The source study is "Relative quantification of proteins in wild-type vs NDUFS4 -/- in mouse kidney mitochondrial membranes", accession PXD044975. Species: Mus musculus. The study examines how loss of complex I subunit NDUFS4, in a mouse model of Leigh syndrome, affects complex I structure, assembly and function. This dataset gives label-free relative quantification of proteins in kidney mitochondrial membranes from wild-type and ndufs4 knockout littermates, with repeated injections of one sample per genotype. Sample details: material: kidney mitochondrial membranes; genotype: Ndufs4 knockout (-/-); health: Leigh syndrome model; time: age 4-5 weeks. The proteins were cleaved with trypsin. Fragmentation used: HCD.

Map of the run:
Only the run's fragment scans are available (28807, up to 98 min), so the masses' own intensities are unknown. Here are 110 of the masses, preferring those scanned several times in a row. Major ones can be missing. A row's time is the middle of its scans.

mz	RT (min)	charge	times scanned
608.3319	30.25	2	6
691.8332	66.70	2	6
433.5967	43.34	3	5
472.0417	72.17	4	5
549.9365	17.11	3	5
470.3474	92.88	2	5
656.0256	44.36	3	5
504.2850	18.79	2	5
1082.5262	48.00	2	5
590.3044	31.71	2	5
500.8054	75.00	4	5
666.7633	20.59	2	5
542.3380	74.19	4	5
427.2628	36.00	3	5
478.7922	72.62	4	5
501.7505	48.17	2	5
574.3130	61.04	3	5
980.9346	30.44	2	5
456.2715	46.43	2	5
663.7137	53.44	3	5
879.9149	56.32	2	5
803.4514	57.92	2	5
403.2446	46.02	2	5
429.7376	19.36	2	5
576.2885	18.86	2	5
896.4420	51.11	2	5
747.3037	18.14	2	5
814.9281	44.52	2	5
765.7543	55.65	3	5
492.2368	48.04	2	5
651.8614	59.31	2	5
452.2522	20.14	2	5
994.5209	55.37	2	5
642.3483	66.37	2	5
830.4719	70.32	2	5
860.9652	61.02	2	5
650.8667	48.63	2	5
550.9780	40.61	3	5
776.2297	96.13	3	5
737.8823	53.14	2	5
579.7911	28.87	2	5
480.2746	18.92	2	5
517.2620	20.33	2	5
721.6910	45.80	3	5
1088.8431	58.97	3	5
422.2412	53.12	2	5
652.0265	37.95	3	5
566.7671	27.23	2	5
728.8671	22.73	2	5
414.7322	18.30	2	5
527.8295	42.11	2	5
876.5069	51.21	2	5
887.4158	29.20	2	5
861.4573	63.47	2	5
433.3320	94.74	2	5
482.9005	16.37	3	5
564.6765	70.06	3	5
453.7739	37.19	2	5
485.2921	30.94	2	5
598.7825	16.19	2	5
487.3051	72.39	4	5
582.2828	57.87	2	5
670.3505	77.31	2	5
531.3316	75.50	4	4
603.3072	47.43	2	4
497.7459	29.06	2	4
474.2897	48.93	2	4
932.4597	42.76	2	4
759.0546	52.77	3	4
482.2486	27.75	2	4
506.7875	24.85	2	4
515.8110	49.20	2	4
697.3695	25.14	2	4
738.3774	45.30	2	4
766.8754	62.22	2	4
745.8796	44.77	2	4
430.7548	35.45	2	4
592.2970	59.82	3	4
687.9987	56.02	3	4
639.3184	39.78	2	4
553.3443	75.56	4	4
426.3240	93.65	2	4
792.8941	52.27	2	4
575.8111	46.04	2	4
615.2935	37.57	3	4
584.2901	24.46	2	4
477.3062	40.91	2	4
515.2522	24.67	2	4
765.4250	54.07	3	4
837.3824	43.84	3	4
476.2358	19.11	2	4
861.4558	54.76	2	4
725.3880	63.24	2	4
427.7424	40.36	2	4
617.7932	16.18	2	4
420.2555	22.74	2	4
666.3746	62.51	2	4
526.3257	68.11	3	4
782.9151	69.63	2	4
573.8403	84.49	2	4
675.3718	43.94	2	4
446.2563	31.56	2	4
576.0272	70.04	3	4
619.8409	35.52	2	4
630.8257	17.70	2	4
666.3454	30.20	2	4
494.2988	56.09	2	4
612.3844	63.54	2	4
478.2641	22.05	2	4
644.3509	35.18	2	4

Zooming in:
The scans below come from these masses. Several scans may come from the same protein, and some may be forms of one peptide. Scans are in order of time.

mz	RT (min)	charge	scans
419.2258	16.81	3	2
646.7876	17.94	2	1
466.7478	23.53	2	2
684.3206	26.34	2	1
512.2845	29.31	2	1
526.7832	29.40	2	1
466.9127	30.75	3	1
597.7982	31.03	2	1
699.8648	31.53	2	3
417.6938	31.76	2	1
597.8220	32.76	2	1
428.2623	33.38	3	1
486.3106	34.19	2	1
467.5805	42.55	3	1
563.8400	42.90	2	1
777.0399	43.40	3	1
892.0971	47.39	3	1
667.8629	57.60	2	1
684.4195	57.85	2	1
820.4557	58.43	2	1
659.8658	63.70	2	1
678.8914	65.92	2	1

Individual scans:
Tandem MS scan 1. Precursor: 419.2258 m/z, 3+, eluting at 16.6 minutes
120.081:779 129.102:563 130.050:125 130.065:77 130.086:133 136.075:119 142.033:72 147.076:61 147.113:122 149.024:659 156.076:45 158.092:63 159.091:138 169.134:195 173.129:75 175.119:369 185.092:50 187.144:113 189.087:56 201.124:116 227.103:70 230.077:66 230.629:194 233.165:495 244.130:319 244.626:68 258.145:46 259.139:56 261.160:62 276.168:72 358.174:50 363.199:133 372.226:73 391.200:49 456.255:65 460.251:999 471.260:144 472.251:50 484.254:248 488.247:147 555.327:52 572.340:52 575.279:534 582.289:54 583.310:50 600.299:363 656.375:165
Best match: KN(+0.98)NLEPVPSTR [95%]
Source protein: Villin-1 (Vil1, Q62468)
Assigned peaks: y1-17 (158.092), y1 (175.119), b2-17 (227.103), y4^2 (230.629), b2 (244.130), y2-17 (259.139), y2 (276.168), b3 (358.174), y3 (363.199), y4 (460.251), b4 (471.260), b5-18 (582.289), b5 (600.299), y6 (656.375)

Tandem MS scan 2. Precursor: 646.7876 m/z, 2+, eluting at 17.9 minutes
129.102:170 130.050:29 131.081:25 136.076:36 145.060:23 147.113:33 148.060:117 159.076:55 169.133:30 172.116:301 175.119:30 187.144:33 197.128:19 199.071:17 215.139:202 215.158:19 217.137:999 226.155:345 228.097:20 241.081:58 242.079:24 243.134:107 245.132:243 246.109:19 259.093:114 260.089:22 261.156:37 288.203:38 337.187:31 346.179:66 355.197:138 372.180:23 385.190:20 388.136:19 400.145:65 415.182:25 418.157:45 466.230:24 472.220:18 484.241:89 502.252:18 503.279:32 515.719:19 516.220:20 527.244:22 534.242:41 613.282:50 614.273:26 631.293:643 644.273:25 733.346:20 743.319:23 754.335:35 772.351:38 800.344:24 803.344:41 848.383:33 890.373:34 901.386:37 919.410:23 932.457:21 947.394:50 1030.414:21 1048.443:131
Best match: MLTGSGDPKEEE [99%]
Source protein: Cytochrome b-c1 complex subunit 6, mitochondrial (Uqcrh, P99028)
Assigned peaks: y1-18 (130.050), internal TG-28 (131.081), internal GS (145.060), y1 (148.060), internal TG (159.076), internal LT-28 (187.144), internal LT-18 (197.128), internal LT (215.139), a2 (217.137), internal PK (226.155), internal TGS-18 (228.097), internal SGD-18 (242.079), b2 (245.132), internal TGS (246.109), y2-18 (259.093), internal SGD (260.089), internal PKE-18 (337.187), b3 (346.179), internal PKE (355.197), b4-18 (385.190), y3-18 (388.136), b5-18 (472.220), internal PKEE (484.241), y10-18^2 (515.719), y10-18^2 isotope (516.220), y4 (534.242), y5-18 (613.282), y5 (631.293), b7-18 (644.273), y7 (803.344), y8 (890.373), y9 (947.394), y10 (1048.443)

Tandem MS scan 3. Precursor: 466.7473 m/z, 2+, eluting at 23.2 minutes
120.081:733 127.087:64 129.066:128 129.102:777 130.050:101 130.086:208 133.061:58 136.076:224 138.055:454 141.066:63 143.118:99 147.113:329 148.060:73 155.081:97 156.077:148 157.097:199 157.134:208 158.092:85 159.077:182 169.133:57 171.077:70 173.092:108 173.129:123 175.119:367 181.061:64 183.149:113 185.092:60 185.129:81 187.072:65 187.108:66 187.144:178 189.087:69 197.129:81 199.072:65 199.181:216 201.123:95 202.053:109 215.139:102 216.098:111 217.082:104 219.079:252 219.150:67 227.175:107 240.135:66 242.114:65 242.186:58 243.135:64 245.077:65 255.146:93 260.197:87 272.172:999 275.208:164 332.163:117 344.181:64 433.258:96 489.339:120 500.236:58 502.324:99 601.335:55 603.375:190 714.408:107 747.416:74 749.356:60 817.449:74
Best match: AM(+15.99)LLTDPR [90%]
Source protein: Flavin-containing monooxygenase 1 (Fmo1, P50285)
Assigned peaks: b2-64 (155.081), y1-17 (158.092), y1 (175.119), b2 (219.079), y2-17 (255.146), y2 (272.172), b3 (332.163), y5 (601.335), y6 (714.408)

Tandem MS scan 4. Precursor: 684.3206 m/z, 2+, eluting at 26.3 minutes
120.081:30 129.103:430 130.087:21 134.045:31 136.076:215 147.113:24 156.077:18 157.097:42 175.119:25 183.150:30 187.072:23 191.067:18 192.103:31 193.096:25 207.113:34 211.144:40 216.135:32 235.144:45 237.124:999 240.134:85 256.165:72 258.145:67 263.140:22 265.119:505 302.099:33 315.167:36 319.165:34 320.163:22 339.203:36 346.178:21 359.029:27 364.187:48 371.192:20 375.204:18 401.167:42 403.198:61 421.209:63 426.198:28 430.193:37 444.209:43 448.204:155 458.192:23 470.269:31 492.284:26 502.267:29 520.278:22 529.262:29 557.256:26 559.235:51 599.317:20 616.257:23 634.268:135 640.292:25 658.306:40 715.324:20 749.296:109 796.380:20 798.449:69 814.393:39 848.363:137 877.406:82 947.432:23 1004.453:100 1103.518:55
Best match: TYVGVVDGEKEGD [99%]
Source protein: Villin-1 (Vil1, Q62468)
Assigned peaks: internal VG-28 (129.103), y1 (134.045), imm Y (136.076), internal VG (157.097), internal GE (187.072), y2 (191.067), internal YV-28 (235.144), a2 (237.124), internal EK-18 (240.134), internal VGV (256.165), internal EK (258.145), internal YV (263.140), b2 (265.119), y3-18 (302.099), internal GEK (315.167), internal YVG (320.163), b3-18 (346.178), b3 (364.187), internal GVVD (371.192), internal VDGE (401.167), b4-18 (403.198), b4 (421.209), y4-18 (430.193), internal GEKE (444.209), y4 (448.204), a5 (492.284), b5-18 (502.267), b5 (520.278), y5-18 (559.235), y6-18 (616.257), y6 (634.268), y7 (749.296), y8 (848.363), y9 (947.432), y10 (1004.453), y11 (1103.518)

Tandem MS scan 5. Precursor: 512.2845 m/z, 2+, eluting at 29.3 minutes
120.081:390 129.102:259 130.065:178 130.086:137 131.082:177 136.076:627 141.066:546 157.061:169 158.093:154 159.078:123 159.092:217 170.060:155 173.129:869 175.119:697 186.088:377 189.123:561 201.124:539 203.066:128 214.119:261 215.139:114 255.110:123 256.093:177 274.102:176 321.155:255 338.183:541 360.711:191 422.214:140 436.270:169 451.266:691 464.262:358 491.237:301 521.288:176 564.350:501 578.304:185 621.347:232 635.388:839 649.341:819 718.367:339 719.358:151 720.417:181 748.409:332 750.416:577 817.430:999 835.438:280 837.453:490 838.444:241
Best match: VNIHGGAVSLG [99%]
Source protein: Acetyl-CoA acetyltransferase, mitochondrial (Acat1, Q8QZT1)
Assigned peaks: internal GGA (186.088), y2 (189.123), b2 (214.119), internal NIHG (422.214), b4 (464.262), b5 (521.288), b6 (578.304), a7 (621.347), b7 (649.341), a8 (720.417), b8 (748.409), b9-18 (817.430), b9 (835.438)

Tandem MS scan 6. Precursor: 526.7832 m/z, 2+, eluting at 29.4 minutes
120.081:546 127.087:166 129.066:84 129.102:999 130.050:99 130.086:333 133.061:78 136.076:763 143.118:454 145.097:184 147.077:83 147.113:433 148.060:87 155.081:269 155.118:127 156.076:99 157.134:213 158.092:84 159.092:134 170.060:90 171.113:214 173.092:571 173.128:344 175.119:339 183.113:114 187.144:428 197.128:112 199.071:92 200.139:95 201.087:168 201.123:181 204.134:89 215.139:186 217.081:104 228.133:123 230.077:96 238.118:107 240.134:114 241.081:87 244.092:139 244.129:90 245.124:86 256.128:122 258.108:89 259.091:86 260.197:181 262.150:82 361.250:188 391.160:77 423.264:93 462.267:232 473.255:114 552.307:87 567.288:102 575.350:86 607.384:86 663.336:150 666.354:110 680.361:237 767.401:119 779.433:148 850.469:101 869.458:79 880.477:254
Best match: ATTVQEYLK [99%]
Source protein: Villin-1 (Vil1, Q62468)
Assigned peaks: y1-18 (129.102), y1-17 (130.086), imm Y (136.076), a2 (145.097), y1 (147.113), b2-18 (155.081), b2 (173.092), b3-18 (256.128), y2 (260.197), y3 (423.264), y4 (552.307), y5-17 (663.336), y5 (680.361), y6 (779.433), y7 (880.477)

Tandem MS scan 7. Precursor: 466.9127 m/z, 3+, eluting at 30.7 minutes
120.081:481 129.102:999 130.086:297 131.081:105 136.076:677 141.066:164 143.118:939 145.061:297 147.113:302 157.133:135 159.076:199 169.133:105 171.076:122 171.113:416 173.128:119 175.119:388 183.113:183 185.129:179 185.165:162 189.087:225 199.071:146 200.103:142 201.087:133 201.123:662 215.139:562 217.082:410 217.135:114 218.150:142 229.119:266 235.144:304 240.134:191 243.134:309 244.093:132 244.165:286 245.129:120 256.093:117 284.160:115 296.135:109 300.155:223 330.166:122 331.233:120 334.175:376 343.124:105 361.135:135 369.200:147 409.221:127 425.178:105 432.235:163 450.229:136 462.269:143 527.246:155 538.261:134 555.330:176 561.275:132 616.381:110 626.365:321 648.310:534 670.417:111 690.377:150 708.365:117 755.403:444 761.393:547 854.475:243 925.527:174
Best match: SGTDIAVEASHLAK [99%]
Source protein: Flavin-containing monooxygenase 1 (Fmo1, P50285)
Assigned peaks: y1-18 (129.102), y1-17 (130.086), b2 (145.061), y1 (147.113), y2-17 (201.123), y2 (218.150), internal ASH (296.135), internal DIA (300.155), internal TDI (330.166), y3 (331.233), b4-18 (343.124), b4 (361.135), y7-18^2 (369.200), internal ASHL (409.221), internal EASH (425.178), b6-18 (527.246), y5 (555.330), y6 (626.365), y7 (755.403), y8 (854.475)

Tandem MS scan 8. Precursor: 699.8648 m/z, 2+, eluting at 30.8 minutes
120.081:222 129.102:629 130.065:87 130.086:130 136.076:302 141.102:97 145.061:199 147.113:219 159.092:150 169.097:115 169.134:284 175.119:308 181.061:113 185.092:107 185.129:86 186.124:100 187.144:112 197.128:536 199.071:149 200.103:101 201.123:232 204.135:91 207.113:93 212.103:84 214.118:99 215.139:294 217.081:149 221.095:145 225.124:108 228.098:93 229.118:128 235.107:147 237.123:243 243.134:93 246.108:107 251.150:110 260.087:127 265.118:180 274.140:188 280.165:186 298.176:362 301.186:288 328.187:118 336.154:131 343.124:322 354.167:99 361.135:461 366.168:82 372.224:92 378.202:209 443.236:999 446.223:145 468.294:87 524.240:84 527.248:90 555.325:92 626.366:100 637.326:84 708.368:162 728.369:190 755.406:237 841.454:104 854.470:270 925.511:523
The same neutral mass as scan 7, in a different charge state and at about the same time. Shared peaks include scan 7's b2, b4, y1, y5, y6, y7 and y8.
Best match: SGTDIAVEASHLAK [99%]
Source protein: Flavin-containing monooxygenase 1 (Fmo1, P50285)
Assigned peaks: y1-18 (129.102), y1-17 (130.086), b2 (145.061), y1 (147.113), y2-17 (201.123), b3-18 (228.098), b3 (246.108), b4-18 (343.124), b4 (361.135), y7^2 (378.202), y4 (468.294), b6-18 (527.248), y5 (555.325), y6 (626.366), y7 (755.406), y8 (854.470), y9 (925.511)

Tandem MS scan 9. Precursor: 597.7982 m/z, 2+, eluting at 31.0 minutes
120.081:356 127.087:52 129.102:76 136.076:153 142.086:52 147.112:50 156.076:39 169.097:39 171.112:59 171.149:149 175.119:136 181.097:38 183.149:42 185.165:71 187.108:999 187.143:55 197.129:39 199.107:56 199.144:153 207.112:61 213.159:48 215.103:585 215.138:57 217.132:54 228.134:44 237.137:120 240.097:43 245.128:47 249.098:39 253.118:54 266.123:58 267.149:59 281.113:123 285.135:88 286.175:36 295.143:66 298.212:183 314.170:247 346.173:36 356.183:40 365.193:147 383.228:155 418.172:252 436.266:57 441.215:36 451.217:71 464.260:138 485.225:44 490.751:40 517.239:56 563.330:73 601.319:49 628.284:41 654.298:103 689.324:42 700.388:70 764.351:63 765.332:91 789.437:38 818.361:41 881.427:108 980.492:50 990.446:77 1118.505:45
Best match: DVVVQHVHFD [99%]
Source protein: Sorting and assembly machinery component 50 homolog (Samm50, Q8BGH2)
Assigned peaks: imm F (120.081), internal VV-28 (171.149), a2 (187.108), internal VV (199.144), b2 (215.103), internal VQ (228.134), internal QH (266.123), y2 (281.113), internal HF (285.135), a3 (286.175), internal VVV (298.212), b3 (314.170), internal VQH (365.193), y3 (418.172), y7^2 (441.215), internal VVQH (464.260), y8^2 (490.751), y4 (517.239), y5 (654.298), y6-18 (764.351), y6-17 (765.332), y7 (881.427), y8 (980.492)

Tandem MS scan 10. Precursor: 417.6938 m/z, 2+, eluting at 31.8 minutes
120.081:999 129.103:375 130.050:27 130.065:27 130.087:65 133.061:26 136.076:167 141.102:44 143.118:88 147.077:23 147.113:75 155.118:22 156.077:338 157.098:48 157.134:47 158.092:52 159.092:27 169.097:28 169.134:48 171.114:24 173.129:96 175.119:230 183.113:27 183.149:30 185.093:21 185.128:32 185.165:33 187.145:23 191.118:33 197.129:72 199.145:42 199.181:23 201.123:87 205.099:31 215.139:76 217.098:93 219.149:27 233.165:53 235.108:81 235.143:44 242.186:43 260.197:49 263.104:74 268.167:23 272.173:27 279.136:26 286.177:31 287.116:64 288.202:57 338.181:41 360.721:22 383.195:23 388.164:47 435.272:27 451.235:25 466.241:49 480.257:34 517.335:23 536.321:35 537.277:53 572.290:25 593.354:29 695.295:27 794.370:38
Best match: FDALTMH [35%]
Source protein: Villin-1 (Vil1, Q62468), if the peptide is right
Assigned peaks: imm F (120.081), y1 (156.077), a2 (235.108), b2 (263.104), internal ALT-18 (268.167), internal ALT (286.177), y2 (287.116), y3 (388.164), y5 (572.290)

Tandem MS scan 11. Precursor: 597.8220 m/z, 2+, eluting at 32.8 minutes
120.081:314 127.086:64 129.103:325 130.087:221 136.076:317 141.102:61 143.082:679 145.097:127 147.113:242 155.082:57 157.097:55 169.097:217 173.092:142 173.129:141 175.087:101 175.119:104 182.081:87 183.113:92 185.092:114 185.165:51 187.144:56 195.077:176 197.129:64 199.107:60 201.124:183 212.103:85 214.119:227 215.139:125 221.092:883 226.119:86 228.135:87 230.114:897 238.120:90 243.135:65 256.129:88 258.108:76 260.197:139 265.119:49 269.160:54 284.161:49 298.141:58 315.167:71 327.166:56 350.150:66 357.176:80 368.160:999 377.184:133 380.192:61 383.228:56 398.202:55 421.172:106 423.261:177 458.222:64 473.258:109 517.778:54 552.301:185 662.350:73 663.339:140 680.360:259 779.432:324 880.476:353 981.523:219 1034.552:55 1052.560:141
Compared with scan 6, the neutral mass is about 142.08 Da heavier. Recurring here: that scan's y1, y2, y3, y4, y5, y6 and y7. Shifted by that mass: scan 6's b2 to 315.167 (b4 here).
Best match: AAATTVQEYLK [99%]
Source protein: Villin-1 (Vil1, Q62468)
Assigned peaks: y1-18 (129.103), y1-17 (130.087), imm Y (136.076), b2 (143.082), y1 (147.113), b3 (214.119), y2 (260.197), b4 (315.167), internal VQE (357.176), b5-18 (398.202), internal QEY (421.172), y3 (423.261), internal TVQE (458.222), y9-18^2 (517.778), y4 (552.301), y5-18 (662.350), y5-17 (663.339), y5 (680.360), y6 (779.432), y7 (880.476), y8 (981.523), y9-18 (1034.552), y9 (1052.560)

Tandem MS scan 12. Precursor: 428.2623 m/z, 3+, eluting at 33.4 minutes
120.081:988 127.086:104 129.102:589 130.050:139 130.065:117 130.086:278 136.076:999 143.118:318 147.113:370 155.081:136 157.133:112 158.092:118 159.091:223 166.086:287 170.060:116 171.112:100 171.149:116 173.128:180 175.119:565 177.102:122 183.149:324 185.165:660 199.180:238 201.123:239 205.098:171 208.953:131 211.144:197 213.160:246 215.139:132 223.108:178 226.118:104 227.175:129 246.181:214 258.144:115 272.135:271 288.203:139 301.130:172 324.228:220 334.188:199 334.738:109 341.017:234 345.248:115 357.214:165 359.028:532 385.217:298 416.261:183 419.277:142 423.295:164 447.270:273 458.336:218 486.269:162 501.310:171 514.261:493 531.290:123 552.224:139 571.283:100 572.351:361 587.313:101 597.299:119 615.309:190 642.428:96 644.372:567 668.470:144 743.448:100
Best match: RDLETPIIVVK [99%]
Source protein: Villin-1 (Vil1, Q62468)
Assigned peaks: y1-18 (129.102), y1-17 (130.086), y1 (147.113), y3^2 (173.128), y2 (246.181), b2 (272.135), y6^2 (334.738), y3 (345.248), b3 (385.217), y4 (458.336), a4 (486.269), b4 (514.261), a5 (587.313), b5-18 (597.299), b5 (615.309), y6 (668.470)

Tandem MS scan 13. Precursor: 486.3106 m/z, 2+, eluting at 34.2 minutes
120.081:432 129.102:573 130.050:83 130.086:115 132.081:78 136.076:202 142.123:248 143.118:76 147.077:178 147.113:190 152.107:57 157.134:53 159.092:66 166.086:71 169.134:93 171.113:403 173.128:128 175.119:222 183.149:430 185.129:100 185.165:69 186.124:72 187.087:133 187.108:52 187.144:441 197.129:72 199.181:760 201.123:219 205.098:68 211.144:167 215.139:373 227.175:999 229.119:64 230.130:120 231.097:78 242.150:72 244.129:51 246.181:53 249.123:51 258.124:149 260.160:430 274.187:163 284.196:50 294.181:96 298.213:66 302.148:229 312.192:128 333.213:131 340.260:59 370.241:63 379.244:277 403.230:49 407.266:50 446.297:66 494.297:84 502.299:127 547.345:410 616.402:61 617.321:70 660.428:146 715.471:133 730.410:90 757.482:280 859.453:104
Best match: ITPITISVK [99%]
Source protein: Acetyl-CoA acetyltransferase, mitochondrial (Acat1, Q8QZT1)
Assigned peaks: y1-18 (129.102), y1-17 (130.086), y1 (147.113), a2 (187.144), b2-18 (197.129), b2 (215.139), y2 (246.181), a3 (284.196), b3-18 (294.181), b3 (312.192), y3 (333.213), y7-18^2 (370.241), y7^2 (379.244), b4-18 (407.266), y4 (446.297), y5 (547.345), y6 (660.428), y7 (757.482)

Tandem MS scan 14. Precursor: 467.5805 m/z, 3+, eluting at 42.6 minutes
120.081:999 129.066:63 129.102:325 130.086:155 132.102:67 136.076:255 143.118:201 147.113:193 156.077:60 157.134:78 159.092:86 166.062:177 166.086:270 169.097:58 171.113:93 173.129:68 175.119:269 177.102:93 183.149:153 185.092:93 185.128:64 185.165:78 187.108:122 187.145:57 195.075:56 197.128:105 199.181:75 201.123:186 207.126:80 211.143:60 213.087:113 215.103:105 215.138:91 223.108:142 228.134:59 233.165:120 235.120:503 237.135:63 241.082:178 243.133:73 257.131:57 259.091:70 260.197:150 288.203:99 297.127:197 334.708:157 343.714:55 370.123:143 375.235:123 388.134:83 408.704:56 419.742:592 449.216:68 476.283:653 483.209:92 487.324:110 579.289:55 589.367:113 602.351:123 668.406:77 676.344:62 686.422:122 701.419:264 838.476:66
Best match: EEELVDPLTTVR [99%]
Source protein: Cytochrome b-c1 complex subunit 6, mitochondrial (Uqcrh, P99028)
Assigned peaks: y1 (175.119), b2-18 (241.082), b2 (259.091), y6-18^2 (334.708), y6^2 (343.714), b3-18 (370.123), y3 (375.235), b3 (388.134), y4 (476.283), b4-18 (483.209), y5 (589.367), y6-18 (668.406), y6 (686.422)

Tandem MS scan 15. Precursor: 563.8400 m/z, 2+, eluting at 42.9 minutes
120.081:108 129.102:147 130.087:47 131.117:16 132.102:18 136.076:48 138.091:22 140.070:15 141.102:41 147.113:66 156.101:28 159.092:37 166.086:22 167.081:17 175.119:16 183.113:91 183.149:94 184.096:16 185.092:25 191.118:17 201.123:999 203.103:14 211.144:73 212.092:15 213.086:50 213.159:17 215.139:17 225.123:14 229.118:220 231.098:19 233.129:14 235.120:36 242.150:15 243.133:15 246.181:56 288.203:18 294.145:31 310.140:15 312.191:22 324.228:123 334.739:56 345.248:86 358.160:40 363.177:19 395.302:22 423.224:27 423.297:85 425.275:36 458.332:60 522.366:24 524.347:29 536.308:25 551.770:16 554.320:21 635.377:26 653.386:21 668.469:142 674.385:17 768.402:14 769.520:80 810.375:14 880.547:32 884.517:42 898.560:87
Compared with scan 12, this peptide measures about 156.10 Da lighter. Recurring here: that scan's y1, y2, y3, y4, y6 and y6^2. Moved by the same mass: that scan's b3 to 229.118 (b2 here), b4 to 358.160 (b3 here).
Best match: DLETPIIVVK [99%]
Source protein: Villin-1 (Vil1, Q62468)
Assigned peaks: y1-18 (129.102), y1-17 (130.087), y1 (147.113), internal PI-28 (183.149), a2 (201.123), internal ET-28 (203.103), internal PI (211.144), internal ET-18 (213.086), internal IV (213.159), internal LE-28 (215.139), internal LE-18 (225.123), b2 (229.118), internal ET (231.098), internal LE (243.133), y2 (246.181), internal TPI (312.191), internal PII (324.228), y6^2 (334.739), y3 (345.248), b3 (358.160), internal PIIV (423.297), internal TPII (425.275), y4 (458.332), internal PIIVV (522.366), y6 (668.469), y7 (769.520), y8-18 (880.547), y8 (898.560)

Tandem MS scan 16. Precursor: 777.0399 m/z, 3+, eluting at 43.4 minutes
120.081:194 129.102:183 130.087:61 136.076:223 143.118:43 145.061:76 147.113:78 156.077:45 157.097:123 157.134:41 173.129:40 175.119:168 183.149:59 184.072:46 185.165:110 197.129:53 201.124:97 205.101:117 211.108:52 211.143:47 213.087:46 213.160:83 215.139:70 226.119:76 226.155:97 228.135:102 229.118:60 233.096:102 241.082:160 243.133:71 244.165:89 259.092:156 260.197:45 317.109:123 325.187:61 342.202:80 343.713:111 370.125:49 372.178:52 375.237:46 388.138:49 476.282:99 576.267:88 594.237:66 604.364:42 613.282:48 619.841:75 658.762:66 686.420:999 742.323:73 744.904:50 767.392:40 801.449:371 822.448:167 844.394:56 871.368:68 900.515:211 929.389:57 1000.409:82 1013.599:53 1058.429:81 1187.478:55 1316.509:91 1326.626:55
Relative to scan 14, this peptide measures about 928.38 Da heavier. The peaks in common include that scan's y1, y3, y4, y6 and y6^2. Moved by the same mass: that scan's b2 to 1187.478 (b11 here), b3 to 1316.509 (b12 here).
Best match: GSGDPKEEEEEELVDPLTTVR [99%]
Source protein: Cytochrome b-c1 complex subunit 6, mitochondrial (Uqcrh, P99028)
Assigned peaks: b2 (145.061), internal TV-28 (173.129), y1 (175.119), internal PL-28 (183.149), b3-18 (184.072), internal LV-28 (185.165), internal LT-18 (197.129), internal TV (201.124), internal PL (211.143), internal DP (213.087), internal LV (213.160), internal LT (215.139), internal PK (226.155), internal EE-18 (241.082), internal EL (243.133), internal EE (259.092), b4 (317.109), internal ELV (342.202), y6^2 (343.713), internal EEE-18 (370.125), internal EEL (372.178), y3 (375.237), internal EEE (388.138), y4 (476.282), b11^2 (594.237), internal PKEEE (613.282), b12^2 (658.762), y6 (686.420), internal PKEEEE (742.323), y7 (801.449), y8 (900.515), b9 (929.389), y9 (1013.599), b10 (1058.429), b11 (1187.478), b12 (1316.509)

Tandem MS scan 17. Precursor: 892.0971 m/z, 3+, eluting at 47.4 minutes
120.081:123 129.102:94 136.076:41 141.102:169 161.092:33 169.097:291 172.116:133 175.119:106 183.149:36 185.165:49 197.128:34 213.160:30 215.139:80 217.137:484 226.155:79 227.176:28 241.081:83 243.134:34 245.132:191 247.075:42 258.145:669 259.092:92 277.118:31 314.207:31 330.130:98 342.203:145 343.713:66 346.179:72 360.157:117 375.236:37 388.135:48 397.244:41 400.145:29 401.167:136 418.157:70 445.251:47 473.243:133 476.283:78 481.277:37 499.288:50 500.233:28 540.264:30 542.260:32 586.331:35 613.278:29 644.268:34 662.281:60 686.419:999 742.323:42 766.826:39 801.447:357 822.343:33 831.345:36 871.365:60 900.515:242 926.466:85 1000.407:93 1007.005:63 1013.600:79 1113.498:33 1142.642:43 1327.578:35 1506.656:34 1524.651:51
Relative to scan 16, this peptide measures about 345.17 Da heavier. The peaks in common include scan 16's y1, y3, y4, y6, y6^2, y7, y8 and y9. Moved by the same mass, divided by the ion's charge: scan 16's b4 to 662.281 (b7 here), b11^2 to 766.826 (b14^2 here), b12^2 to 831.345 (b15^2 here).
Best match: MLTGSGDPKEEEEEELVDPLTTVR [90%]
Source protein: Cytochrome b-c1 complex subunit 6, mitochondrial (Uqcrh, P99028)
Assigned peaks: y1 (175.119), internal LV-28 (185.165), internal LT-18 (197.128), internal LV (213.160), internal LT (215.139), a2 (217.137), internal PK (226.155), internal EE-18 (241.081), internal EL (243.134), b2 (245.132), internal KE (258.145), internal EE (259.092), internal ELV (342.203), y6^2 (343.713), b3 (346.179), y3 (375.236), internal EEE (388.135), y4 (476.283), internal PKEEE (613.278), b7-18 (644.268), b7 (662.281), y6 (686.419), internal PKEEEE (742.323), b14^2 (766.826), y7 (801.447), b15-18^2 (822.343), b15^2 (831.345), y8 (900.515), y17^2 (1007.005), y9 (1013.600), y10 (1142.642)

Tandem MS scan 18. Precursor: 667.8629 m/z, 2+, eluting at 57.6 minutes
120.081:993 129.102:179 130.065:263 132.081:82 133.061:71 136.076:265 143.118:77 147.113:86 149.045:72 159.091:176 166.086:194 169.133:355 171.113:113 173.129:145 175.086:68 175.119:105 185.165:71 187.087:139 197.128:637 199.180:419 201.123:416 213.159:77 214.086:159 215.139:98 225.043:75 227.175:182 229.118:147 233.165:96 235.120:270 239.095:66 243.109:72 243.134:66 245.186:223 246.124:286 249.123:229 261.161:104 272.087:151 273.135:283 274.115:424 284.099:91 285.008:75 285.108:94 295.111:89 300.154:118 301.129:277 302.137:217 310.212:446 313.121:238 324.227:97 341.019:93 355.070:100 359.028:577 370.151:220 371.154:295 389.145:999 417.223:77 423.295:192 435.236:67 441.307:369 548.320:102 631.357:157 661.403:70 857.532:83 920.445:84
Best match: LIPHTVLTFM(+15.99)F [55%]
Source protein: Mitochondrial dicarboxylate carrier (Slc25a10, Q9QZD8), if the peptide is right
Assigned peaks: imm F (120.081), y1 (166.086), a2 (199.180), b2 (227.175), y2-64 (249.123), y2-18 (295.111), y2 (313.121), b3 (324.227), b6 (661.403)

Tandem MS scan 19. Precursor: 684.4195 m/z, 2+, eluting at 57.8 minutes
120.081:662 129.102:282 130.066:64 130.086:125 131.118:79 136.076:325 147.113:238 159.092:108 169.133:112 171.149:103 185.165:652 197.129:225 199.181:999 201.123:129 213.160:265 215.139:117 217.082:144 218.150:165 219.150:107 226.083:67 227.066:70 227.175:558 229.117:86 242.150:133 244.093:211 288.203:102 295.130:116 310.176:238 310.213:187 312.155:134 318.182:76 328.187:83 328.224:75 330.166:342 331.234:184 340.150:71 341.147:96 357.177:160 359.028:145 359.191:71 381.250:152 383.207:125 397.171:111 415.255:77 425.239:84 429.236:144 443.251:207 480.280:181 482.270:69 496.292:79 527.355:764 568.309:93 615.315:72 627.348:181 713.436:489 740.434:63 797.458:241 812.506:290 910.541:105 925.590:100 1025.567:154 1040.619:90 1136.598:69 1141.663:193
Best match: ILTDIVWPVIAK [99%]
Source protein: Bifunctional coenzyme A synthase (Coasy, Q9DBL7)
Assigned peaks: y1-18 (129.102), y1-17 (130.086), y1 (147.113), imm W (159.092), internal PV-28 (169.133), internal IV-28 (185.165), internal PV (197.129), a2 (199.181), y2-17 (201.123), internal IV (213.160), internal LT (215.139), internal TD (217.082), y2 (218.150), b2 (227.175), internal DI (229.117), b3-18 (310.213), internal LTD-18 (312.155), internal DIV (328.187), b3 (328.224), internal LTD (330.166), y3 (331.234), internal PVIA (381.250), internal VWP (383.207), a4 (415.255), b4-18 (425.239), internal TDIV (429.236), b4 (443.251), internal IVWP (496.292), y5 (527.355), y6 (713.436), y7 (812.506), y8 (925.590), y9 (1040.619), y10 (1141.663)

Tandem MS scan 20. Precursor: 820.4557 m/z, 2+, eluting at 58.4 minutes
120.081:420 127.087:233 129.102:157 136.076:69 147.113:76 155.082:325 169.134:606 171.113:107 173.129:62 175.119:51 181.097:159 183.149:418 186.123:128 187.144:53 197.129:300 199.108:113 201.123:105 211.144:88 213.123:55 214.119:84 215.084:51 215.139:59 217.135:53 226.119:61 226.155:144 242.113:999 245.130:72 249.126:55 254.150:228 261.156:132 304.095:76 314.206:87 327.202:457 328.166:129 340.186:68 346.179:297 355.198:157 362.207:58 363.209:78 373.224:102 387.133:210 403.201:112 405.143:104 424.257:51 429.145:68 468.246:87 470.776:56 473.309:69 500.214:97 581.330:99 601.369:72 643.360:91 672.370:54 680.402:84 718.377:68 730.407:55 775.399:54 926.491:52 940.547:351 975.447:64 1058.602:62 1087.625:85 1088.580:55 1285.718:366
Best match: SGPLPTFPLEQLVNK [99%]
Source protein: Villin-1 (Vil1, Q62468)
Assigned peaks: imm F (120.081), y1-18 (129.102), y1 (147.113), a3 (214.119), b3 (242.113), y2 (261.156), a4 (327.202), internal PTF-18 (328.166), internal PLE (340.186), internal PTF (346.179), b4 (355.198), internal PLEQ (468.246), y8^2 (470.776), y4 (473.309), internal PLEQL (581.330), y5 (601.369), y11^2 (643.360), internal PLEQLV (680.402), y6 (730.407), y8 (940.547), y9 (1087.625), y11 (1285.718)

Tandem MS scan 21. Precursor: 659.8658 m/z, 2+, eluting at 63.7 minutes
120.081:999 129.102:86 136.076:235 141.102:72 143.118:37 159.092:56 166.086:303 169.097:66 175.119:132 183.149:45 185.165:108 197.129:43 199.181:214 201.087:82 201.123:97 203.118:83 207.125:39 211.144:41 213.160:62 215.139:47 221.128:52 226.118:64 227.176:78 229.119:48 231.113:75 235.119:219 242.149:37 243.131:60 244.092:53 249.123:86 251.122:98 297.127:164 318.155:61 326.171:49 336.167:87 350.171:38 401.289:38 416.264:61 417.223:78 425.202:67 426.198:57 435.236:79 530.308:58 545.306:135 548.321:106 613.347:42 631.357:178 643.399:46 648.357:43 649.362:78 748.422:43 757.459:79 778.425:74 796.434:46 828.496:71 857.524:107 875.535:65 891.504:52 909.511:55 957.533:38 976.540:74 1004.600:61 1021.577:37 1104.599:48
Best match: LIPHTVLTFMF [70%]
Source protein: Mitochondrial dicarboxylate carrier (Slc25a10, Q9QZD8), if the peptide is right
Assigned peaks: imm F (120.081), y1 (166.086), a2 (199.181), b2 (227.176), y2 (297.127), internal PHT-18 (318.155), internal PHT (336.167), internal PHTV (435.236), internal PHTVL (548.321), b6-18 (643.399), b8-18 (857.524), b8 (875.535), b9-18 (1004.600)

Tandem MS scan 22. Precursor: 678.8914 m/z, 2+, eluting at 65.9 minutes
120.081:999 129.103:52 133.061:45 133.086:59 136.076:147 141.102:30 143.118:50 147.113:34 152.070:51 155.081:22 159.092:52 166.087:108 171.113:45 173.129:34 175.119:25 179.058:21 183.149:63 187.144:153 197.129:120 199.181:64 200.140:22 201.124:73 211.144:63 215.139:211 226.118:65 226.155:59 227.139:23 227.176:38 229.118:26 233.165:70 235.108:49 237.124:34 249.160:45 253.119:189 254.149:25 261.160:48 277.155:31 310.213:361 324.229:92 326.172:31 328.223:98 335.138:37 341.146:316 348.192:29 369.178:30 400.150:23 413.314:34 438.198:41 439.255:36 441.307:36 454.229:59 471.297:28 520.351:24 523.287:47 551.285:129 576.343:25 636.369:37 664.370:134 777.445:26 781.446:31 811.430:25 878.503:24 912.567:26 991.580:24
Best match: LTIIPQDPILFS [99%]
Source protein: ATP-binding cassette sub-family C member 2 (Abcc2, Q8VI47) (or a close relative)
Assigned peaks: imm F (120.081), internal IP-28 (183.149), a2 (187.144), b2-18 (197.129), internal II-28 (199.181), internal IP (211.144), b2 (215.139), internal PQ (226.118), internal II (227.176), internal LF-28 (233.165), y2-18 (235.108), y2 (253.119), internal LF (261.160), b3-18 (310.213), internal IIP (324.229), internal DPI (326.172), b3 (328.223), internal PQD (341.146), y3-18 (348.192), a4 (413.314), internal PQDP (438.198), internal DPIL (439.255), b4 (441.307), internal IPQD (454.229), internal PILF (471.297), b5-18 (520.351), internal PQDPI (551.285), y5 (576.343), internal PQDPIL (664.370), b7 (781.446), b8 (878.503), b9 (991.580)

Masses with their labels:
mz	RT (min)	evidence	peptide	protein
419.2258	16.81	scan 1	KN(+0.98)NLEPVPSTR	Vil1
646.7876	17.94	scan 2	MLTGSGDPKEEE	Uqcrh
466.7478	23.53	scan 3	AM(+15.99)LLTDPR	Fmo1
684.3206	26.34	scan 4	TYVGVVDGEKEGD	Vil1
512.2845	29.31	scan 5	VNIHGGAVSLG	Acat1
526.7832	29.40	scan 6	ATTVQEYLK	Vil1
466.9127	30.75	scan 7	SGTDIAVEASHLAK	Fmo1
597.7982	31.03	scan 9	DVVVQHVHFD	Samm50
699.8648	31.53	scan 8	SGTDIAVEASHLAK	Fmo1
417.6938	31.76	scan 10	FDALTMH (only a guess)	Vil1, if the peptide is right
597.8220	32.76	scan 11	AAATTVQEYLK	Vil1
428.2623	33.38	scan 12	RDLETPIIVVK	Vil1
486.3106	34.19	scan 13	ITPITISVK	Acat1
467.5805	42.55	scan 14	EEELVDPLTTVR	Uqcrh
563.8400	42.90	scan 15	DLETPIIVVK	Vil1
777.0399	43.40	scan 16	GSGDPKEEEEEELVDPLTTVR	Uqcrh
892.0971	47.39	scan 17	MLTGSGDPKEEEEEELVDPLTTVR	Uqcrh
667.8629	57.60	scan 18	LIPHTVLTFM(+15.99)F (uncertain)	Slc25a10, if the peptide is right
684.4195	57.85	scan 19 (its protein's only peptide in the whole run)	ILTDIVWPVIAK	Coasy (rests on one peptide)
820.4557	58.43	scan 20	SGPLPTFPLEQLVNK	Vil1
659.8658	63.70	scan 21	LIPHTVLTFMF (uncertain)	Slc25a10, if the peptide is right
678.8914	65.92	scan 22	LTIIPQDPILFS	Abcc2 (or a close relative)

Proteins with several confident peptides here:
- Scans 1, 4, 6, 11, 12, 15 and 20: 7 peptides of Villin-1 (Vil1, Q62468). These scans cover residues 206-218, 506-516, 673-683, 689-699 and 761-775 of its 827 residues. Scan 10 may belong here too.
- Scans 2, 14, 16 and 17: 4 peptides of Cytochrome b-c1 complex subunit 6, mitochondrial (Uqcrh, P99028). These scans cover residues 9-32 of its 89 residues.
- Scans 3, 7 and 8: 2 peptides of Flavin-containing monooxygenase 1 (Fmo1, P50285). These scans cover residues 195-208 and 451-458 of its 532 residues.
- Scans 5 and 13: 2 peptides of Acetyl-CoA acetyltransferase, mitochondrial (Acat1, Q8QZT1). These scans cover residues 232-240 and 371-381 of its 424 residues.